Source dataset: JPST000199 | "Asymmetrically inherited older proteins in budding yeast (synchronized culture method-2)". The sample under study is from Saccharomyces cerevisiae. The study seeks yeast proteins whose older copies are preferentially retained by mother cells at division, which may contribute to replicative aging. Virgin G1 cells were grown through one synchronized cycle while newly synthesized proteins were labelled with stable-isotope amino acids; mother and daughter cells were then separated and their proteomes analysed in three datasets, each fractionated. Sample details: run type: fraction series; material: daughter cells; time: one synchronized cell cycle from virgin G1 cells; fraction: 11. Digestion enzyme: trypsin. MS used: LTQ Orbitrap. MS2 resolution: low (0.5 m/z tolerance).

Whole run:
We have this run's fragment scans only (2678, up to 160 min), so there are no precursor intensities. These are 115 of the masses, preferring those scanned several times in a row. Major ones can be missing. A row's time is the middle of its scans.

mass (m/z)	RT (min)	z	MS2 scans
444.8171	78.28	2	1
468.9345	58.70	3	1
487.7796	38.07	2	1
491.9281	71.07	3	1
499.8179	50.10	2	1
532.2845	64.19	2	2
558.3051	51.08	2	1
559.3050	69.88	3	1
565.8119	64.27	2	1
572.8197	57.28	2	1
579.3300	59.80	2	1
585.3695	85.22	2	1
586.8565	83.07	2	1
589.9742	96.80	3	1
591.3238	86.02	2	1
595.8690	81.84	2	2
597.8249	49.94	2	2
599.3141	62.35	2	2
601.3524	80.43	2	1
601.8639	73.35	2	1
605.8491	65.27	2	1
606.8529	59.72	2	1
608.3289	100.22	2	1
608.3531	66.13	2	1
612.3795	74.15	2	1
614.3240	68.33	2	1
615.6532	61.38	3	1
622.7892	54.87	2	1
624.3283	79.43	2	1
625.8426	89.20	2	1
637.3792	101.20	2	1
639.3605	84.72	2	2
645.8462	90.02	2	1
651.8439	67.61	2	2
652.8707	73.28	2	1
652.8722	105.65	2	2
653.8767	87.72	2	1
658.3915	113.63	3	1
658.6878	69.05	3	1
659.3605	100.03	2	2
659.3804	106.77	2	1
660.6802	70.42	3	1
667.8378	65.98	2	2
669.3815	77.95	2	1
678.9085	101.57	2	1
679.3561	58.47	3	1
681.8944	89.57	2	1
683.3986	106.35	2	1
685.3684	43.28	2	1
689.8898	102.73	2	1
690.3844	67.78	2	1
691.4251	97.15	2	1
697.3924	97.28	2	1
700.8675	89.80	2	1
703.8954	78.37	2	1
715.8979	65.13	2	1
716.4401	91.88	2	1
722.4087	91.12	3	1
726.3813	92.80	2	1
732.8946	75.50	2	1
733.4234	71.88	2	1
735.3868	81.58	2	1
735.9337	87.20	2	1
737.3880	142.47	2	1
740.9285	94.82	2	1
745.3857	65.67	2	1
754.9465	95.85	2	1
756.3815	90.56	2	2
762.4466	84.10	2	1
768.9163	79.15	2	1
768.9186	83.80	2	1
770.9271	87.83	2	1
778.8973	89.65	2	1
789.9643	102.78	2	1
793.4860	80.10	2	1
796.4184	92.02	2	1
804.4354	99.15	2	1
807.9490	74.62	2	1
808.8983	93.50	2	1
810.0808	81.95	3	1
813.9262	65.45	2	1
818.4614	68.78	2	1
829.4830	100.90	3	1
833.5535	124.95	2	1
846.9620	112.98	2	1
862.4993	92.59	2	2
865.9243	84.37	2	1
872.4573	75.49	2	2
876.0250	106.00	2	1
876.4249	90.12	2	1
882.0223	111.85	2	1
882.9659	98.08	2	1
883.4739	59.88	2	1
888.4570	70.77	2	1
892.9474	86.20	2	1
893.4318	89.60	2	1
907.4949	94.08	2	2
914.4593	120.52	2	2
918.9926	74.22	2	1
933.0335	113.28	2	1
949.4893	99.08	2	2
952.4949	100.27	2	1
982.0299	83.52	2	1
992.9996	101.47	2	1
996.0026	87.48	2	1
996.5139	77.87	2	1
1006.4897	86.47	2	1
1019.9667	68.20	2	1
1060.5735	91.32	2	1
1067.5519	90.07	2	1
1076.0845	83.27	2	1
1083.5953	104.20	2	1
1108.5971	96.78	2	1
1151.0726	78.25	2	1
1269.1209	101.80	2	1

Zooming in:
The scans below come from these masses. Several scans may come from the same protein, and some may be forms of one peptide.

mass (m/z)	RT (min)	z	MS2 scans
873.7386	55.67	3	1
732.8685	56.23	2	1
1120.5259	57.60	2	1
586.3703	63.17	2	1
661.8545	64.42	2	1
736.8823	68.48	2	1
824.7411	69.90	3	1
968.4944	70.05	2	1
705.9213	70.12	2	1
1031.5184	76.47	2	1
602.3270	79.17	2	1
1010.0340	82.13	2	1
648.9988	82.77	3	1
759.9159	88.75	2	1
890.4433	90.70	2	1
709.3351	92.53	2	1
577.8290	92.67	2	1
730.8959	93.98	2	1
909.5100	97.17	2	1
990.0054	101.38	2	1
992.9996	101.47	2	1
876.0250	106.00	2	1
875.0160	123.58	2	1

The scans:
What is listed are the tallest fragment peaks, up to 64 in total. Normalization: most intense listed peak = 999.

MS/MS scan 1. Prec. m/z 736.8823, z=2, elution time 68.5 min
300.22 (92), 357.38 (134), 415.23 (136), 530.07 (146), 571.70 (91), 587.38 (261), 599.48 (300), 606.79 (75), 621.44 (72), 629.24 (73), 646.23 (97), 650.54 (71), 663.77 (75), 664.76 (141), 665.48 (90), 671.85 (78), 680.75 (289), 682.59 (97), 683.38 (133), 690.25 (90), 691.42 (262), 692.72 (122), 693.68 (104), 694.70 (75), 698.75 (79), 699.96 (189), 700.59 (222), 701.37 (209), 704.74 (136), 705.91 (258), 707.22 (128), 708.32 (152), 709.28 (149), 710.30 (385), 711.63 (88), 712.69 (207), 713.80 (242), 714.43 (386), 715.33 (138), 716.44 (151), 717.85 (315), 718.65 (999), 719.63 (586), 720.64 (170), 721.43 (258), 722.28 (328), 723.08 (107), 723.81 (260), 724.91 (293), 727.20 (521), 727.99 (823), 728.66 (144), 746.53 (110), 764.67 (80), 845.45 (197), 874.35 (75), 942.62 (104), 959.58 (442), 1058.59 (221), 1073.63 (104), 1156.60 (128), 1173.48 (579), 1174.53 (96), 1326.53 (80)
What it could be: {"IWDVNMDNKPLK": "99%"}
From: Protein phosphatase PP2A regulatory subunit B (CDC55, Q00362)
What each peak is: 357.38 y3, 599.48 y5, 714.43 y6, 845.45 y7, 959.58 y8, 1058.59 y9, 530.07 y9^2, 1173.48 y10, 587.38 y10^2, 300.22 b2, 415.23 b3, 874.35 b7, 1326.53 b11, 663.77 b11^2, 1156.60 y10-17, 727.99 p-18^2, 715.33 y6+i, 1174.53 y10+i

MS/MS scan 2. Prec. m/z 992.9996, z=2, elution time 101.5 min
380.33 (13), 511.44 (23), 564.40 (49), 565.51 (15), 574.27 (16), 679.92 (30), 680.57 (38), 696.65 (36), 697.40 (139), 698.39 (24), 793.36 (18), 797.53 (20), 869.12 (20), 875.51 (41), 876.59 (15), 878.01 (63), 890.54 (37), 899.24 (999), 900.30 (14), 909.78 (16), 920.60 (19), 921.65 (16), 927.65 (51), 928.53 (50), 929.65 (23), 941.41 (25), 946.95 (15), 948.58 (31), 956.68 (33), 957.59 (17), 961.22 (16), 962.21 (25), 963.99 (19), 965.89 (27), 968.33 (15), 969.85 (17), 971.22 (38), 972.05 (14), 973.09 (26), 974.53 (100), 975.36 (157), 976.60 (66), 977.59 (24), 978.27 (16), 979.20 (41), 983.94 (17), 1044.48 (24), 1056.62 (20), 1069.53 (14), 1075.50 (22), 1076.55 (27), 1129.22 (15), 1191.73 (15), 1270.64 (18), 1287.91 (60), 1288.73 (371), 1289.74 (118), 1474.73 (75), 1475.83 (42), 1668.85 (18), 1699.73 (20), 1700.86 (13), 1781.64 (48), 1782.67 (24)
What it could be: {"MGPPQWPFSTQYELIGK[Label:13C(6)]": "99%"}
From: Altered inheritance of mitochondria protein 46, mitochondrial (AIM46, P38885)
What each peak is: 1044.48 y9, 1288.73 y11, 1474.73 y12, 899.24 y15^2, 927.65 y16^2, 511.44 b5, 697.40 b6, 941.41 b8, 698.39 b6+i, 1289.74 y11+i, 1475.83 y12+i

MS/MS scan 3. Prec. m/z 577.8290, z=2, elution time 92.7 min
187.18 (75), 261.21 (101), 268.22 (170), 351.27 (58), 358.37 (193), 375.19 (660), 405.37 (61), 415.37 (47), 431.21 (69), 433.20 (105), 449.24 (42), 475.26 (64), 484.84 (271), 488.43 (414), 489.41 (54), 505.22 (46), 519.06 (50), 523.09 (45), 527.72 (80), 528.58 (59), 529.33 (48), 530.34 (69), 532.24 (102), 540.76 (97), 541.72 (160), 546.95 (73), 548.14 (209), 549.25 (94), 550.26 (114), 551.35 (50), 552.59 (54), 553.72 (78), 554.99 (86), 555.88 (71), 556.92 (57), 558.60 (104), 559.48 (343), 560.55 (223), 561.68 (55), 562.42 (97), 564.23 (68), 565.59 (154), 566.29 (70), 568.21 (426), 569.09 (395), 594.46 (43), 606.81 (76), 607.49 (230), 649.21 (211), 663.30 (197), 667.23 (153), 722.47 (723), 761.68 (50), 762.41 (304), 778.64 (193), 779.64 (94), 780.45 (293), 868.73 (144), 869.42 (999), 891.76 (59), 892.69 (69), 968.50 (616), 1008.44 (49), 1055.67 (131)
What it could be: {"VSVFDLINNK[Label:13C(6)]": "99%"}
From: Periodic tryptophan protein 2 (PWP2, P25635)
What each peak is: 607.49 y5, 722.47 y6, 869.42 y7, 968.50 y8, 484.84 y8^2, 1055.67 y9, 187.18 b2, 433.20 b4, 548.14 b5, 268.22 b3-18, 415.37 b4-18, 530.34 b5-18, 405.37 a4, 549.25 b5+i

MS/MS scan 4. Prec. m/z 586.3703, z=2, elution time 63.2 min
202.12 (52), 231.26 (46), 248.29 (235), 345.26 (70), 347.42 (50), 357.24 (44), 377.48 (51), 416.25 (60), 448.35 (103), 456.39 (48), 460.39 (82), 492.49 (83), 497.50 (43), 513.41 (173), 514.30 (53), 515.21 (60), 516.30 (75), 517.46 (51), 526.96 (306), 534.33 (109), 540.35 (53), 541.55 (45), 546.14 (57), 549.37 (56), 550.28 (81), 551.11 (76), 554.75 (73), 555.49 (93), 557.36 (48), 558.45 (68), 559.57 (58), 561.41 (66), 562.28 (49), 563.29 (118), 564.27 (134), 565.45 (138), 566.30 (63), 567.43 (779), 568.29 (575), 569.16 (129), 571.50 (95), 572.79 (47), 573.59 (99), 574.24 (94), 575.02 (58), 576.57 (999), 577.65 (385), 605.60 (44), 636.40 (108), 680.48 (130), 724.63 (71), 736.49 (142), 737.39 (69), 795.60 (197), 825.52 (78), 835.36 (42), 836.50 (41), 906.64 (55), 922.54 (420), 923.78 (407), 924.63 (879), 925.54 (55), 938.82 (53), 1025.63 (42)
What it could be: {"LK[Label:13C(6)]EDILTISK[Label:13C(6)]": "45%"}
From: Dynein light chain 1, cytoplasmic (DYN2, Q02647), if the peptide is right
What each peak is: 567.43 y5, 680.48 y6, 795.60 y7, 924.63 y8, 248.29 b2, 492.49 b4, 549.37 y5-18, 906.64 y8-18, 231.26 b2-17, 925.54 y8+i

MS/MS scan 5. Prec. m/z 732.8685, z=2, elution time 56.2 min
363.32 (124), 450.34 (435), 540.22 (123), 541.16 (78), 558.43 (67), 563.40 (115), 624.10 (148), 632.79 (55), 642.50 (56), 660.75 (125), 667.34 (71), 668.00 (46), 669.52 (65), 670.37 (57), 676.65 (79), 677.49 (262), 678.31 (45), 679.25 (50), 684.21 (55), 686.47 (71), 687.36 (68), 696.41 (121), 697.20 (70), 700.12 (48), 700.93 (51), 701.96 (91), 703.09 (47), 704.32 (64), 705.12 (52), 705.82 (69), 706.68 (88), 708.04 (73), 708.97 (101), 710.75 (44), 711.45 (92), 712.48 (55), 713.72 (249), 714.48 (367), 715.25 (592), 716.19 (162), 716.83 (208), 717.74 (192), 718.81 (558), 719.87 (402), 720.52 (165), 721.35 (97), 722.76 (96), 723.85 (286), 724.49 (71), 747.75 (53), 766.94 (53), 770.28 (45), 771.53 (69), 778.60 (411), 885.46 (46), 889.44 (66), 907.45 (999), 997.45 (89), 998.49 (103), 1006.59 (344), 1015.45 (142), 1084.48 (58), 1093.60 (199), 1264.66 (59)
What it could be: {"ISGNSVETNISSTR": "99%"}
From: Myosin-1 (MYO1, P08964)
What each peak is: 363.32 y3, 450.34 y4, 563.40 y5, 677.49 y6, 778.60 y7, 907.45 y8, 1006.59 y9, 1093.60 y10, 1264.66 y12, 558.43 b6, 687.36 b7, 1015.45 b10, 889.44 y8-18, 624.10 y12-18^2, 540.22 b6-18, 669.52 b7-18, 771.53 b8-17, 885.46 b9-17, 998.49 b10-17, 723.85 p-18^2, 678.31 y6+i

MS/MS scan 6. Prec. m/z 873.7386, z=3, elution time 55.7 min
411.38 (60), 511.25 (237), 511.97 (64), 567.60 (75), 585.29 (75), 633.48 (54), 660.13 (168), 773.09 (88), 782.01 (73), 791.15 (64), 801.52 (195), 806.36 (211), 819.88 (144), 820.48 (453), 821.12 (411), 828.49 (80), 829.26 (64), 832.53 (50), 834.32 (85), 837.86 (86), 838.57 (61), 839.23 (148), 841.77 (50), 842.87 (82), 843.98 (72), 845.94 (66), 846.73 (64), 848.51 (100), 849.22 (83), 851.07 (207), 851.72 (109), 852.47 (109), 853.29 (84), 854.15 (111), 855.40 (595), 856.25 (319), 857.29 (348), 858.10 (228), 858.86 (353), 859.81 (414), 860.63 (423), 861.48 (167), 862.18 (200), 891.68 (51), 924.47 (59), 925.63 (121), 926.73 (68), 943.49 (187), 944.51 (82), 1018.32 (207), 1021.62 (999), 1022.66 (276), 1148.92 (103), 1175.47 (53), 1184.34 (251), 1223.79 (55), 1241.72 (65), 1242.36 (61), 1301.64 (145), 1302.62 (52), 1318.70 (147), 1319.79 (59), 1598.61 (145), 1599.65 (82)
What it could be: {"HDASSSPSSSPSSSPSIPNNDAVHVR": "90%"}
From: Protein ZDS1 (ZDS1, P50111)
What each peak is: 924.47 y8, 1021.62 y9, 511.25 y9^2, 1318.70 y12, 660.13 y12^2, 839.23 y16^2, 1018.32 y20^2, 1148.92 y23^2, 1184.34 y24^2, 1241.72 y25^2, 585.29 b6, 943.49 b10, 1301.64 b14, 1598.61 b17, 848.51 b18^2, 828.49 y25^3 or a9, 944.51 b10+i, 1022.66 y9+i, 1302.62 b14+i, 1319.79 y12+i, 1599.65 b17+i

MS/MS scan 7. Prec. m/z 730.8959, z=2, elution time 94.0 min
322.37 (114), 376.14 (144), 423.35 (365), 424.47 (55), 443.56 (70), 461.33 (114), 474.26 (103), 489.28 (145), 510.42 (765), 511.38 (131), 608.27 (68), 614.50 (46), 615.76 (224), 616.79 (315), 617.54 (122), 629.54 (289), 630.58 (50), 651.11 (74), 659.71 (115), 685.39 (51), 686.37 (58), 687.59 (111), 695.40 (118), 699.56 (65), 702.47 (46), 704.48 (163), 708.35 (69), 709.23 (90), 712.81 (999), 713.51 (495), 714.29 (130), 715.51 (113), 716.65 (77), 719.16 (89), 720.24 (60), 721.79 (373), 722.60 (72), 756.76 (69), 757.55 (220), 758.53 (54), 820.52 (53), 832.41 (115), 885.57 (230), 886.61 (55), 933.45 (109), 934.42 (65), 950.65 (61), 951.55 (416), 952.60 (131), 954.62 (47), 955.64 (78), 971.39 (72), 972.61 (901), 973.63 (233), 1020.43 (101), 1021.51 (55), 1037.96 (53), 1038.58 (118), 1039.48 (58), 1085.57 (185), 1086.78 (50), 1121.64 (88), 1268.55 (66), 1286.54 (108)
What it could be: {"IDFISQQLSTFR[Label:13C(6)]": "99%"}
From: Peroxisomal membrane protein PEX25 (PEX25, Q02969)
What each peak is: 629.54 y5, 757.55 y6, 885.57 y7, 443.56 y7^2, 972.61 y8, 1085.57 y9, 616.79 y10^2, 376.14 b3, 489.28 b4, 704.48 b6, 832.41 b7, 954.62 y8-18, 955.64 y8-17, 686.37 b6-18, 461.33 a4, 721.79 p-18^2, 630.58 y5+i, 758.53 y6+i, 886.61 y7+i, 973.63 y8+i

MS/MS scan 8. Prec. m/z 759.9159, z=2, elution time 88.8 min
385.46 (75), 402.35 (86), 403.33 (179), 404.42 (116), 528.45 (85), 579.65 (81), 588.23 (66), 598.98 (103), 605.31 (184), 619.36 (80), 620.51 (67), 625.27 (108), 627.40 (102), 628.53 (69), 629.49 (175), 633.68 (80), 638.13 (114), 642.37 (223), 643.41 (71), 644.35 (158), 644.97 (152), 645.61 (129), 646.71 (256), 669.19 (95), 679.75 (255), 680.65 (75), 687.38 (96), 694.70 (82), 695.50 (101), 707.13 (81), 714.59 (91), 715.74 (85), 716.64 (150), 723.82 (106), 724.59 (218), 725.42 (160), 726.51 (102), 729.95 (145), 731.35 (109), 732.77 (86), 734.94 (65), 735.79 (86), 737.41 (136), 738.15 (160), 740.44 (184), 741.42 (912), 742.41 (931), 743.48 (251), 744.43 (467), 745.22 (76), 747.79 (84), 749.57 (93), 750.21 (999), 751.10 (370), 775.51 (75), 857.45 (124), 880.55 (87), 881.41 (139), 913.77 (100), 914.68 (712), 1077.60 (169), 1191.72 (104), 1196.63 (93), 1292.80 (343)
What it could be: {"IITNYGIDSFTLR[Label:13C(6)]": "99%"}
From: Lysophospholipid acyltransferase (ALE1, Q08548)
What each peak is: 629.49 y5, 744.43 y6, 857.45 y7, 914.68 y8, 1077.60 y9, 1191.72 y10, 1292.80 y11, 605.31 b5, 775.51 b7, 588.23 b5-17, 644.35 b6-18

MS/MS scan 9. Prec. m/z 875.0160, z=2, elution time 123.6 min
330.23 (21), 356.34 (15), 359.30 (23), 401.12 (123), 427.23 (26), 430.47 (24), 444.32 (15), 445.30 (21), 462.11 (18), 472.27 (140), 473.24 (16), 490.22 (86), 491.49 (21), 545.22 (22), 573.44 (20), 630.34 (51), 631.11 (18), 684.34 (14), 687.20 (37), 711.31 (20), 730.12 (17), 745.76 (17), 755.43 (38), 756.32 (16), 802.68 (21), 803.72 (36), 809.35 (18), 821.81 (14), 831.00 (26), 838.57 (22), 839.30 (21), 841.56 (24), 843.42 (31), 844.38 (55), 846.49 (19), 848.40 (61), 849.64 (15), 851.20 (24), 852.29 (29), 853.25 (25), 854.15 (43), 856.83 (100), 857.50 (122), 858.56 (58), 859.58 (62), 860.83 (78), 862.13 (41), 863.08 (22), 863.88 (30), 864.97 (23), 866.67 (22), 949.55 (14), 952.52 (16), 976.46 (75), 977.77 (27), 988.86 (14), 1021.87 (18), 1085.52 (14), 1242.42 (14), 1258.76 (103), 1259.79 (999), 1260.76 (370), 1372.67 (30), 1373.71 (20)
What it could be: {"FAASIPSVVNVLDAVIK[Label:13C(6)]": "80%"}
From: Importin subunit beta-4 (KAP123, P40069), if the peptide is right
What each peak is: 976.46 y9, 1259.79 y12, 630.34 y12^2, 1372.67 y13, 490.22 b5, 859.58 y8-18, 472.27 b5-18, 755.43 b8-18, 844.38 a9, 473.24 b5-18+i, 756.32 b8-18+i, 1260.76 y12+i, 1373.71 y13+i

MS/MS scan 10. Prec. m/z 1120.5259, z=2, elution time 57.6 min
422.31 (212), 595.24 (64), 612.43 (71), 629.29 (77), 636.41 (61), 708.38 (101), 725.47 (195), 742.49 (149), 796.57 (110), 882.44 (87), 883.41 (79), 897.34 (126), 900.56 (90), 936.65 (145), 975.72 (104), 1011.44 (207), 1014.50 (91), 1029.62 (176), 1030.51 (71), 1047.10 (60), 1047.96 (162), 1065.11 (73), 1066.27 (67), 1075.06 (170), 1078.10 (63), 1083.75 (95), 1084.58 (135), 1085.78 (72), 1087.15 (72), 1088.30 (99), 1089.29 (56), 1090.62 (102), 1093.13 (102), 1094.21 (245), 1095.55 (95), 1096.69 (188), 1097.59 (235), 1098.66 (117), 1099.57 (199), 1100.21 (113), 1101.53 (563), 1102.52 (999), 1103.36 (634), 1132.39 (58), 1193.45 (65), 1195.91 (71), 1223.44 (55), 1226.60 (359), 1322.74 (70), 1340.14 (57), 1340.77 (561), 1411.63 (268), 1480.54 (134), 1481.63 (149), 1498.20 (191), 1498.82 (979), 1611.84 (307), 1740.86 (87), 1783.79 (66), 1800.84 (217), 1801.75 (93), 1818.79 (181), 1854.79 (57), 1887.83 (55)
What it could be: {"ISNANEISANTNNTC[Carbamidomethyl]TISTSK": "99%"}
From: SWI/SNF global transcription activator complex subunit SWP82 (SWP82, P43554)
What each peak is: 422.31 y4, 636.41 y6, 796.57 y7, 897.34 y8, 1011.44 y9, 1226.60 y11, 1340.77 y12, 1411.63 y13, 1498.82 y14, 1611.84 y15, 1740.86 y16, 1854.79 y17, 629.29 b6, 742.49 b7, 900.56 b9, 1014.50 b10, 1818.79 b17, 1322.74 y12-18, 1481.63 y14-17, 612.43 b6-17, 725.47 b7-17, 882.44 b9-18, 1097.59 b11-18, 1800.84 b17-18, 1887.83 b18-18, 1098.66 b11-18+i, 1801.75 b17-18+i

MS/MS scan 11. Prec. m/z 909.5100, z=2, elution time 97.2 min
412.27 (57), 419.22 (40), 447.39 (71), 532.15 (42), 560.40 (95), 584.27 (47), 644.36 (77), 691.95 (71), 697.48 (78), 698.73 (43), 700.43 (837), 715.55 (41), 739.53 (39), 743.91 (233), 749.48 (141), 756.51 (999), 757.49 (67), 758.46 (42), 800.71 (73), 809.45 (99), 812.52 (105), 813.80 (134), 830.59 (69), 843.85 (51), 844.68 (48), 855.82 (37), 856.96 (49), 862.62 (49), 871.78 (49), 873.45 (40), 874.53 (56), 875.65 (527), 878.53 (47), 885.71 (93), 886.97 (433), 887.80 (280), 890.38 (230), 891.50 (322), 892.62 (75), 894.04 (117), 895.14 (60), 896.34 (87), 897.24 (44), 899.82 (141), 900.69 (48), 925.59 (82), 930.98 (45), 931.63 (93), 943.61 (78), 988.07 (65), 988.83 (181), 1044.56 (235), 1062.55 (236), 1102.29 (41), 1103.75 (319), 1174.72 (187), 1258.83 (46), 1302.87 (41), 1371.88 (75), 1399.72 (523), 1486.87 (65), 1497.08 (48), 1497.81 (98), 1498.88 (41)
What it could be: {"ISMSPQADILPVINSVK[Label:13C(6)]": "99%"}
From: Protein HIR2 (HIR2, P32480)
What each peak is: 875.65 y8, 988.83 y9, 1103.75 y10, 1174.72 y11, 1302.87 y12, 1399.72 y13, 700.43 y13^2, 1486.87 y14, 743.91 y14^2, 809.45 y15^2, 419.22 b4, 644.36 b6, 715.55 b7, 830.59 b8, 943.61 b9, 697.48 b7-18, 812.52 b8-18, 925.59 b9-18

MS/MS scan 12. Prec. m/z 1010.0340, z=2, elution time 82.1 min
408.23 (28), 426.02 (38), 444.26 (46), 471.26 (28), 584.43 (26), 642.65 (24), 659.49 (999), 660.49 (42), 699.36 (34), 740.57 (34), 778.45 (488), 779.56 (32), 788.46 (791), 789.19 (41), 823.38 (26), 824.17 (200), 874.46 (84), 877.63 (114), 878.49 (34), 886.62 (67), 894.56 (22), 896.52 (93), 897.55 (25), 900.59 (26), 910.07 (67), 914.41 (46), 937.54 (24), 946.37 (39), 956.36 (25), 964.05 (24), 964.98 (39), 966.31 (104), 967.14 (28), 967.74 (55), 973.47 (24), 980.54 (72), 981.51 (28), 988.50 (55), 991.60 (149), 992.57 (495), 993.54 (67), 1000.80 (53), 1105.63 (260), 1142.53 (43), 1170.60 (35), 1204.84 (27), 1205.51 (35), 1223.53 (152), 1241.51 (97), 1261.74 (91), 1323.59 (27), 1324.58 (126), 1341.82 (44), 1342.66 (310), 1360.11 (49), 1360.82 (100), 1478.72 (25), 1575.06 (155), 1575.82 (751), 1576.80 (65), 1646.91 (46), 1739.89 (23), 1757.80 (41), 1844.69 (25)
What it could be: {"VTATAPGC[Carbamidomethyl]GVIDVLPNSVSR[Label:13C(6)]": "98%"}
From: Phosphatidylinositol 4-kinase STT4 (STT4, P37297)
What each peak is: 778.45 y7, 877.63 y8, 992.57 y9, 1105.63 y10, 1204.84 y11, 1261.74 y12, 1478.72 y14, 1575.82 y15, 788.46 y15^2, 1646.91 y16, 824.17 y16^2, 874.46 y17^2, 910.07 y18^2, 444.26 b5, 914.41 b10, 1142.53 b12, 1241.51 b13, 896.52 b10-18, 1223.53 b13-18, 779.56 y7+i, 878.49 y8+i, 897.55 b10-18+i, 993.54 y9+i, 1576.80 y15+i

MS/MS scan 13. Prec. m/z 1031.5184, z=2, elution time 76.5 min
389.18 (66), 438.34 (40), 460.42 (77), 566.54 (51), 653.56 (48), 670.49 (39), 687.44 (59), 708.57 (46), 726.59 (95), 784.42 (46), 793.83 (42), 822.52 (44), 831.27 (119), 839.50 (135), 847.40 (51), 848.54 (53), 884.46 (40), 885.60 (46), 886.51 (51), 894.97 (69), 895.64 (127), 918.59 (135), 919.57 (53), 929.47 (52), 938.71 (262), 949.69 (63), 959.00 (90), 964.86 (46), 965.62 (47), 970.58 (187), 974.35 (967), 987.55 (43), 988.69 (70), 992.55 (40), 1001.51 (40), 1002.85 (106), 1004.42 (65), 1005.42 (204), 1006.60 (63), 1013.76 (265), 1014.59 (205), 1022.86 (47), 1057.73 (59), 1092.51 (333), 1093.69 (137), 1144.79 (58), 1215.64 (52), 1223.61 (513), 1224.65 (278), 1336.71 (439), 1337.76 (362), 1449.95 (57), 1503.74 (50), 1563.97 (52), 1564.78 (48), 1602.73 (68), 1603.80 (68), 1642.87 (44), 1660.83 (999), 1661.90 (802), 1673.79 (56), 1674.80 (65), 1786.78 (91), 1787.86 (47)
What it could be: {"DASKPNIIMSSAC[Carbamidomethyl]QVALEK": "99%"}
From: Glutamate decarboxylase (GAD1, Q04792)
What each peak is: 389.18 y3, 460.42 y4, 687.44 y6, 847.40 y7, 918.59 y8, 1005.42 y9, 1092.51 y10, 1223.61 y11, 1336.71 y12, 1449.95 y13, 1563.97 y14, 1660.83 y15, 831.27 y15^2, 894.97 y16^2, 938.71 y17^2, 974.35 y18^2, 726.59 b7, 839.50 b8, 970.58 b9, 1057.73 b10, 1144.79 b11, 1215.64 b12, 1503.74 b14, 1602.73 b15, 1673.79 b16, 1786.78 b17, 670.49 y6-17, 987.55 y9-18, 1642.87 y15-18, 708.57 b7-18, 822.52 b8-17, 919.57 y8+i, 1006.60 y9+i, 1093.69 y10+i, 1224.65 y11+i, 1337.76 y12+i, 1564.78 y14+i, 1603.80 b15+i, 1661.90 y15+i, 1674.80 b16+i, 1787.86 b17+i

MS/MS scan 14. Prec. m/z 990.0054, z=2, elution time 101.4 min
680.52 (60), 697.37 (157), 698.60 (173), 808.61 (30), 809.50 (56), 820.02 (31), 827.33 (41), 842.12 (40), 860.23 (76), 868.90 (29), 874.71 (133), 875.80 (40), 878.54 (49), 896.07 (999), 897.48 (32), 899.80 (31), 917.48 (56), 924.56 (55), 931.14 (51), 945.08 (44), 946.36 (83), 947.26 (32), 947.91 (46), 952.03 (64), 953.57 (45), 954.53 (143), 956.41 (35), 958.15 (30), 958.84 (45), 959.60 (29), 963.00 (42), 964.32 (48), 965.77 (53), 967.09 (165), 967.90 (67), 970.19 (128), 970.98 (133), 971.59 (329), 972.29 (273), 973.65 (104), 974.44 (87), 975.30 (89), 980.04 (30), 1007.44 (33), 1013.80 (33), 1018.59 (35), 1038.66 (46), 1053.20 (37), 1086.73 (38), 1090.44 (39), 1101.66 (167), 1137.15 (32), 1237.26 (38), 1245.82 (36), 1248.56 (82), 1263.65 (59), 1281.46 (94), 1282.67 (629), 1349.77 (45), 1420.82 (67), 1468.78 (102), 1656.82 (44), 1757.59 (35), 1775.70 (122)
What it could be: {"ISTEGAATFFGAQPMFLGK[Label:13C(6)]": "90%"}
From: Ornithine carbamoyltransferase (ARG3, P05150)
What each peak is: 698.60 y6, 897.48 y8, 954.53 y9, 1101.66 y10, 1248.56 y11, 1349.77 y12, 1420.82 y13, 878.54 b9, 1281.46 b13, 1656.82 b16, 680.52 y6-18, 808.61 y7-18, 809.50 y7-17, 1007.44 b10-18, 1263.65 b13-18

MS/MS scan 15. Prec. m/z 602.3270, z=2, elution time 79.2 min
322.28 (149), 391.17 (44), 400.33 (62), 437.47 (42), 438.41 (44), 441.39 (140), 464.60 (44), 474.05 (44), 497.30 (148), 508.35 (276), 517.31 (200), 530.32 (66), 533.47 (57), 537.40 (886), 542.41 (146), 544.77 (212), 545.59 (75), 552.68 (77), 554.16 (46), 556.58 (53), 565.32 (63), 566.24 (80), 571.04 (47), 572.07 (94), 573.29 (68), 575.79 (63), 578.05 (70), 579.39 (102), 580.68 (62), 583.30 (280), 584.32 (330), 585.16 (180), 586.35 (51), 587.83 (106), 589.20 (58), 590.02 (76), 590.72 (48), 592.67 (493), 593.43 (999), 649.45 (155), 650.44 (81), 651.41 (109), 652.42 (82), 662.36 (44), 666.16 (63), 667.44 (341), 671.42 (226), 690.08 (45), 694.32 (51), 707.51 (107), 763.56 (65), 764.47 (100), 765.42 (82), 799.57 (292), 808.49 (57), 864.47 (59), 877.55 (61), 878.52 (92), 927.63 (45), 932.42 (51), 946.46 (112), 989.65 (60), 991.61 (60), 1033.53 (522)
What it could be: {"VASFQETLFR[Label:13C(6)]": "99%"}
From: Broad-range acid phosphatase DET1 (DET1, Q99288)
What each peak is: 441.39 y3, 542.41 y4, 671.42 y5, 799.57 y6, 400.33 y6^2, 946.46 y7, 1033.53 y8, 517.31 y8^2, 533.47 b5, 662.36 b6, 763.56 b7, 593.43 p-18^2

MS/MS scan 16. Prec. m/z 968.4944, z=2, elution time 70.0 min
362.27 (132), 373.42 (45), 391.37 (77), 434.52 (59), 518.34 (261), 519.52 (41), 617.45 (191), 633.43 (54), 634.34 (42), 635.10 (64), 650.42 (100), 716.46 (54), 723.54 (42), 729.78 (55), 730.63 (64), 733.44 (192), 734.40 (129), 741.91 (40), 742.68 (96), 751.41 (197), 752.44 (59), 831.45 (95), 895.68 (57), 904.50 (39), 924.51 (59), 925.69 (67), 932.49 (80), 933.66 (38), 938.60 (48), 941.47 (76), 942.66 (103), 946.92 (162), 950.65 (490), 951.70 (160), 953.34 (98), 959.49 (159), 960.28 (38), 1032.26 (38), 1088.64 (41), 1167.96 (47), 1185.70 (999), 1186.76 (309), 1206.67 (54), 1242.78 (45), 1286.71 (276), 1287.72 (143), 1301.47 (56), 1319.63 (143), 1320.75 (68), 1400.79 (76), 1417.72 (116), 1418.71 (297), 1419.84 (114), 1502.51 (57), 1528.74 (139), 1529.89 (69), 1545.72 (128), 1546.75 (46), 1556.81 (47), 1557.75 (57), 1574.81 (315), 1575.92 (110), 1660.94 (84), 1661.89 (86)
What it could be: {"KFDQMTPEQTIVGVSQK": "99%"}
From: Vacuolar import and degradation protein 27 (VID27, P40157)
What each peak is: 362.27 y3, 518.34 y5, 617.45 y6, 730.63 y7, 1088.64 y10, 1185.70 y11, 1286.71 y12, 1417.72 y13, 1545.72 y14, 1660.94 y15, 904.50 y16^2, 391.37 b3, 650.42 b5, 751.41 b6, 1206.67 b10, 1319.63 b11, 1418.71 b12, 1574.81 b14, 941.47 y9-18, 1528.74 y14-17, 633.43 b5-17, 733.44 b6-18, 1556.81 b14-18, 1557.75 b14-17, 519.52 y5+i, 752.44 b6+i, 1186.76 y11+i, 1287.72 y12+i, 1320.75 b11+i, 1419.84 b12+i, 1529.89 y14-17+i, 1546.75 y14+i, 1575.92 b14+i

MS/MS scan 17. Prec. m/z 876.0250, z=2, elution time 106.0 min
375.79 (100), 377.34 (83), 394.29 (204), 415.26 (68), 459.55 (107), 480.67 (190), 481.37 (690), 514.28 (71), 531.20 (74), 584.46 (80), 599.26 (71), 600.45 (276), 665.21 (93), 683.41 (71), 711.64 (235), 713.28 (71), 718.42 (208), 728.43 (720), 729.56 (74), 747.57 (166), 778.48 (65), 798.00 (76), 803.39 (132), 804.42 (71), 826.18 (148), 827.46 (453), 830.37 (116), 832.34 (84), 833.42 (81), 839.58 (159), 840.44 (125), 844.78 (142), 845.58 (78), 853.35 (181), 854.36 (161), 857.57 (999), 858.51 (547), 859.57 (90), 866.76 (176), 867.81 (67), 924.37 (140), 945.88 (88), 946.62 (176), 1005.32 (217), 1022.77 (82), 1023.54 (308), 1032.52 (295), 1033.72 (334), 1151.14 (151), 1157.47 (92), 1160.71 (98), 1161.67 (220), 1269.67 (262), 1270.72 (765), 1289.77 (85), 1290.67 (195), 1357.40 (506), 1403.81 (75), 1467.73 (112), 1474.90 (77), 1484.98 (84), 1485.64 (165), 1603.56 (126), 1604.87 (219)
What it could be: not identified

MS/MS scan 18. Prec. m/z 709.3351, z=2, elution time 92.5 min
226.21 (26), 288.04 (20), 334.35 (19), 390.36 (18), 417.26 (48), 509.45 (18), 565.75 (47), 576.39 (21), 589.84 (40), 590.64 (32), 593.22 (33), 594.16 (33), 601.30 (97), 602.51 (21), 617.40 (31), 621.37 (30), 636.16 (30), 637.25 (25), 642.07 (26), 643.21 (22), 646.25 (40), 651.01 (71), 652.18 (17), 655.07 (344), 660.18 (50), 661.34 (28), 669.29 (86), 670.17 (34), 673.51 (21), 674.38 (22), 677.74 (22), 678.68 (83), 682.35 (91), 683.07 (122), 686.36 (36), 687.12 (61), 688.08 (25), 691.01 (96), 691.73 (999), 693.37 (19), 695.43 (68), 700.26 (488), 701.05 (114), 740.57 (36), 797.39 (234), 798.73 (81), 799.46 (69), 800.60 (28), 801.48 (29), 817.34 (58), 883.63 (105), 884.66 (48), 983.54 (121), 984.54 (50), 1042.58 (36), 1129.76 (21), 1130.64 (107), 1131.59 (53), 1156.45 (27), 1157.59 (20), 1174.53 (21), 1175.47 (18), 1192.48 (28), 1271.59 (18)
What it could be: {"WTFWGAC[Carbamidomethyl]LQDK[Label:13C(6)]": "99%"}
From: Protein SUR7 (SUR7, P54003)
What each peak is: 509.45 y4, 669.29 y5, 740.57 y6, 797.39 y7, 983.54 y8, 1130.64 y9, 288.04 b2, 621.37 b4, 417.26 b3-18, 593.22 a4, 700.26 p-18^2, 670.17 y5+i, 984.54 y8+i, 1131.59 y9+i

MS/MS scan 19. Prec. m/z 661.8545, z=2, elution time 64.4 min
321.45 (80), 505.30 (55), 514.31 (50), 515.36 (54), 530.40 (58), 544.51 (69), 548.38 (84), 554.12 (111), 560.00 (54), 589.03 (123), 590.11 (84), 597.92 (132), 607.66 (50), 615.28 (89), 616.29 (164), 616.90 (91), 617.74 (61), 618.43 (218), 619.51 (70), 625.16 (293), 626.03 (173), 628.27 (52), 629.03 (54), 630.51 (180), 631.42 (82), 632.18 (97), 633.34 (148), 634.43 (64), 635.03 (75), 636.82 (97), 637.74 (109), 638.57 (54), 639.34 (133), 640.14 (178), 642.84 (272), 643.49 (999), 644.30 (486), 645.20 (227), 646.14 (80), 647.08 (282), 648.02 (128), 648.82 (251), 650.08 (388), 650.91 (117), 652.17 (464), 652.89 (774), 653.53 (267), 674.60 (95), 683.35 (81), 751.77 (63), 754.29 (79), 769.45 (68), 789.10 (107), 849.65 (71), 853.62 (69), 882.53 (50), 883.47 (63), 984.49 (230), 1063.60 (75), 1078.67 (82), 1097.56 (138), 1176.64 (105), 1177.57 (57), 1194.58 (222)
What it could be: {"KPLTEAEMYLK": "99%"}
From: Meiotic sister-chromatid recombination protein 3 (MSC3, Q05812)
What each peak is: 554.12 y4, 683.35 y5, 754.29 y6, 984.49 y8, 1097.56 y9, 1194.58 y10, 597.92 y10^2, 769.45 b7, 1063.60 b9, 1176.64 b10, 882.53 b8-18, 589.03 b10^2 or y10-18^2, 652.89 p-18^2

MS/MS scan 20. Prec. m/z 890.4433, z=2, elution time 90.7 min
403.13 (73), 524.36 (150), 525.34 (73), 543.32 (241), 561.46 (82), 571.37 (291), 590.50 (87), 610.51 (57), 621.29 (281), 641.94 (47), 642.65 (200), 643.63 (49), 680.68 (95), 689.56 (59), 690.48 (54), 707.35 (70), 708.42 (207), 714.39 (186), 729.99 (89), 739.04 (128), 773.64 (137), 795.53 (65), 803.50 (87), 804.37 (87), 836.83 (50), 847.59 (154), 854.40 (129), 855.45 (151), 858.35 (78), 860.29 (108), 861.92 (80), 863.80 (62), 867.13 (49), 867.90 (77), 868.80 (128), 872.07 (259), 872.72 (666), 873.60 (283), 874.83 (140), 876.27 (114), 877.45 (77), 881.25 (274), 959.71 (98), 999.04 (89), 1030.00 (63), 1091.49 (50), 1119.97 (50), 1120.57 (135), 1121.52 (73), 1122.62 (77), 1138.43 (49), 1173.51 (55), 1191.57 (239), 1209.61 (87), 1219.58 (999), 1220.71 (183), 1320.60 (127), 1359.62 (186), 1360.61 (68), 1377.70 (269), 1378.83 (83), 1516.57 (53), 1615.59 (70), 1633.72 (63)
What it could be: {"ATMVGTPYWMAPEVVK": "99%"}
From: Serine/threonine-protein kinase CLA4 (CLA4, P48562)
What each peak is: 571.37 y5, 773.64 y7, 959.71 y8, 1122.62 y9, 1219.58 y10, 610.51 y10^2, 1320.60 y11, 1377.70 y12, 689.56 y12^2, 739.04 y13^2, 403.13 b4, 561.46 b6, 1138.43 b10, 1209.61 b11, 1633.72 b15, 1359.62 y12-18, 795.53 y14-18^2, 543.32 b6-18, 803.50 b8-18, 1120.57 b10-18, 1191.57 b11-18, 1516.57 b14-18, 1615.59 b15-18, 1121.52 b10-18+i, 1220.71 y10+i, 1378.83 y12+i

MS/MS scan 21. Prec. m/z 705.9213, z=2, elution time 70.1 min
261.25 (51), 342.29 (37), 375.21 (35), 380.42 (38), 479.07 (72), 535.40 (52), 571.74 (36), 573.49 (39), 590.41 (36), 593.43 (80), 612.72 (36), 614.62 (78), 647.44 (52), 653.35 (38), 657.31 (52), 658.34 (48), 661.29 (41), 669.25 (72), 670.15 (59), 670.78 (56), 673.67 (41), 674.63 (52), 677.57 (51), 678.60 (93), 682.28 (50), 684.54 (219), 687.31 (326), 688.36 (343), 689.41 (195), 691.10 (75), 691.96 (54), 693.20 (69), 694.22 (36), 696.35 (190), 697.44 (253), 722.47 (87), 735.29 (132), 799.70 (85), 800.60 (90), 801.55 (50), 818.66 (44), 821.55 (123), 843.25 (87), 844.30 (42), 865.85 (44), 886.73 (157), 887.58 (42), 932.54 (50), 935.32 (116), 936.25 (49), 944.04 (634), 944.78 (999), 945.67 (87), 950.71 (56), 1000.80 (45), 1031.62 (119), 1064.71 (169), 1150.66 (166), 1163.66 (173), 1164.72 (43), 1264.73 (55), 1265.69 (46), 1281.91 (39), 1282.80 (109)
What it could be: {"K[Label:13C(6)]LVNEVENVLNK[Label:13C(6)]": "99%"}
From: Serine/threonine-protein kinase GIN4 (GIN4, Q12263)
What each peak is: 380.42 y3, 593.43 y5, 722.47 y6, 821.55 y7, 950.71 y8, 1064.71 y9, 1163.66 y10, 590.41 b5, 818.66 b7, 1031.62 b9, 800.60 b7-18, 1164.72 y10+i

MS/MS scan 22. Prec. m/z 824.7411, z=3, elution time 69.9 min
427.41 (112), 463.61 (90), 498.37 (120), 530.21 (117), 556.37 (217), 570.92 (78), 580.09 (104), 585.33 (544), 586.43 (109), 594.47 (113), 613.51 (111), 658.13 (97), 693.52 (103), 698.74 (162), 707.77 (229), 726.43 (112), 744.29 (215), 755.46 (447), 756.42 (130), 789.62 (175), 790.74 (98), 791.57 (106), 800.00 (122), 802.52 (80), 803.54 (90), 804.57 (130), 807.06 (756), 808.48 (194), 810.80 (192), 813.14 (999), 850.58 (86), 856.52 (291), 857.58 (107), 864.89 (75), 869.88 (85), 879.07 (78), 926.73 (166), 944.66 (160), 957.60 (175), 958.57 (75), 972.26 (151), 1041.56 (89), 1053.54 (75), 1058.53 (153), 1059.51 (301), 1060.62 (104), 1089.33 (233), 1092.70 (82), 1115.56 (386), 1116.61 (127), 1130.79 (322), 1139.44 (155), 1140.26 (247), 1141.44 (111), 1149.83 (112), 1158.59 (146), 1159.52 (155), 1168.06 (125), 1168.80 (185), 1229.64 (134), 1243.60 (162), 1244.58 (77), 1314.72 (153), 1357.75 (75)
What it could be: {"HGTAYTITVDVAQGTTTGISAHDR": "99%"}
From: 3,4-dihydroxy-2-butanone 4-phosphate synthase (RIB3, Q99258)
What each peak is: 427.41 y3, 498.37 y4, 585.33 y5, 755.46 y7, 856.52 y8, 957.60 y9, 1058.53 y10, 1115.56 y11, 1243.60 y12, 1314.72 y13, 658.13 y13^2, 864.89 y17^2, 972.26 y19^2, 1053.54 y20^2, 1089.33 y21^2, 1168.06 y23^2, 530.21 b5, 744.29 b7, 1059.51 b10, 1158.59 b11, 580.09 b11^2, 1229.64 b12, 1357.75 b13, 1149.83 b23^2, 800.00 b16-18^2, 850.58 b17-18^2, 879.07 b18-18^2, 707.77 y14^2 or b14^2, 726.43 b7-18 or y21^3, 944.66 b19^2 or b9, 1041.56 b10-18 or y10-17, 586.43 y5+i, 756.42 y7+i, 857.58 y8+i, 958.57 y9+i, 1060.62 b10+i, 1116.61 y11+i, 1244.58 y12+i

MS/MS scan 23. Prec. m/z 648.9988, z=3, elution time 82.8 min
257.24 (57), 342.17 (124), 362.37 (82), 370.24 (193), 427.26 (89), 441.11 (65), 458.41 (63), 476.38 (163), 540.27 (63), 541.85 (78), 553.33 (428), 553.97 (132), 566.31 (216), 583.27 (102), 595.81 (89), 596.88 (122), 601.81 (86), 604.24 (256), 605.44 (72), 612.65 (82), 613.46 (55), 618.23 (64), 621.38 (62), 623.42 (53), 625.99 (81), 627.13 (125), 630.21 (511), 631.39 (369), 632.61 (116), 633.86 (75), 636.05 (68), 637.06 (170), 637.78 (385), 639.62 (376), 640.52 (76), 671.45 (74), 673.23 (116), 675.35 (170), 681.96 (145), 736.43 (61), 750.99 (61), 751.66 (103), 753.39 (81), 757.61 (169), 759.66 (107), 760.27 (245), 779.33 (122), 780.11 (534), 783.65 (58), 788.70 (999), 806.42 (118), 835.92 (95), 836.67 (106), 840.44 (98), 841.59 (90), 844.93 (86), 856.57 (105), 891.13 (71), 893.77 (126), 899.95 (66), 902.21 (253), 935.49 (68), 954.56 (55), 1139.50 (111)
What it could be: {"AANLGGVAVSGLEMAQNSQK": "99%"}
From: NADP-specific glutamate dehydrogenase 2 (GDH3, P39708)
What each peak is: 362.37 y3, 476.38 y4, 604.24 y5, 675.35 y6, 806.42 y7, 935.49 y8, 553.33 y10^2, 596.88 y11^2, 681.96 y13^2, 760.27 y15^2, 788.70 y16^2, 844.93 y17^2, 902.21 y18^2, 370.24 b4, 427.26 b5, 583.27 b7, 753.39 b9, 840.44 b10, 1139.50 b13, 636.05 b14^2, 671.45 b15^2, 899.95 b19^2, 750.99 y15-18^2, 566.31 b7-17, 736.43 b9-17, 783.65 b17-18^2, 891.13 b19-18^2, 835.92 b18^2 or y17-18^2

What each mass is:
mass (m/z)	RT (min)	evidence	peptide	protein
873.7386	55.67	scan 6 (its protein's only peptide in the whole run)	HDASSSPSSSPSSSPSIPNNDAVHVR	ZDS1 (rests on one peptide)
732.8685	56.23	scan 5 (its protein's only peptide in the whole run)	ISGNSVETNISSTR	MYO1 (rests on one peptide)
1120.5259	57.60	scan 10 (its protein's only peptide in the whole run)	ISNANEISANTNNTC[Carbamidomethyl]TISTSK	SWP82 (rests on one peptide)
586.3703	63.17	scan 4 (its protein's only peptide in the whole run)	LK[Label:13C(6)]EDILTISK[Label:13C(6)] (only a guess)	DYN2, if the peptide is right (rests on one peptide)
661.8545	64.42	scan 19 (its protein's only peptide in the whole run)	KPLTEAEMYLK	MSC3 (rests on one peptide)
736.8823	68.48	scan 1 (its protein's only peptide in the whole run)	IWDVNMDNKPLK	CDC55 (rests on one peptide)
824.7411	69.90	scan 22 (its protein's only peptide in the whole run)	HGTAYTITVDVAQGTTTGISAHDR	RIB3 (rests on one peptide)
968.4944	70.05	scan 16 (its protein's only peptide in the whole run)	KFDQMTPEQTIVGVSQK	VID27 (rests on one peptide)
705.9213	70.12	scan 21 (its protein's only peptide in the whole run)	K[Label:13C(6)]LVNEVENVLNK[Label:13C(6)]	GIN4 (rests on one peptide)
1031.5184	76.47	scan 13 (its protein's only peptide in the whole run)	DASKPNIIMSSAC[Carbamidomethyl]QVALEK	GAD1 (rests on one peptide)
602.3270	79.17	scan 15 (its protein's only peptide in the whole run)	VASFQETLFR[Label:13C(6)]	DET1 (rests on one peptide)
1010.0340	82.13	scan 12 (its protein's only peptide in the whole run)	VTATAPGC[Carbamidomethyl]GVIDVLPNSVSR[Label:13C(6)]	STT4 (rests on one peptide)
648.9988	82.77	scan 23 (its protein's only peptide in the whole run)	AANLGGVAVSGLEMAQNSQK	GDH3 (rests on one peptide)
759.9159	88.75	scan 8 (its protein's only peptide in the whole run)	IITNYGIDSFTLR[Label:13C(6)]	ALE1 (rests on one peptide)
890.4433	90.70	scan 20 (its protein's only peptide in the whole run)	ATMVGTPYWMAPEVVK	CLA4 (rests on one peptide)
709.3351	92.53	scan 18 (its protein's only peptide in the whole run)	WTFWGAC[Carbamidomethyl]LQDK[Label:13C(6)]	SUR7 (rests on one peptide)
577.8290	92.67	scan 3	VSVFDLINNK[Label:13C(6)]	PWP2
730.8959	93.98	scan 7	IDFISQQLSTFR[Label:13C(6)]	PEX25
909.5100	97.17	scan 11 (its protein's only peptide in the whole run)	ISMSPQADILPVINSVK[Label:13C(6)]	HIR2 (rests on one peptide)
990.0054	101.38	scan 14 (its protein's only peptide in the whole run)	ISTEGAATFFGAQPMFLGK[Label:13C(6)]	ARG3 (rests on one peptide)
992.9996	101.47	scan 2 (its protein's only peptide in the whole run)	MGPPQWPFSTQYELIGK[Label:13C(6)]	AIM46 (rests on one peptide)
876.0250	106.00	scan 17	unassigned	-
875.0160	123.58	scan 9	FAASIPSVVNVLDAVIK[Label:13C(6)] (uncertain)	KAP123, if the peptide is right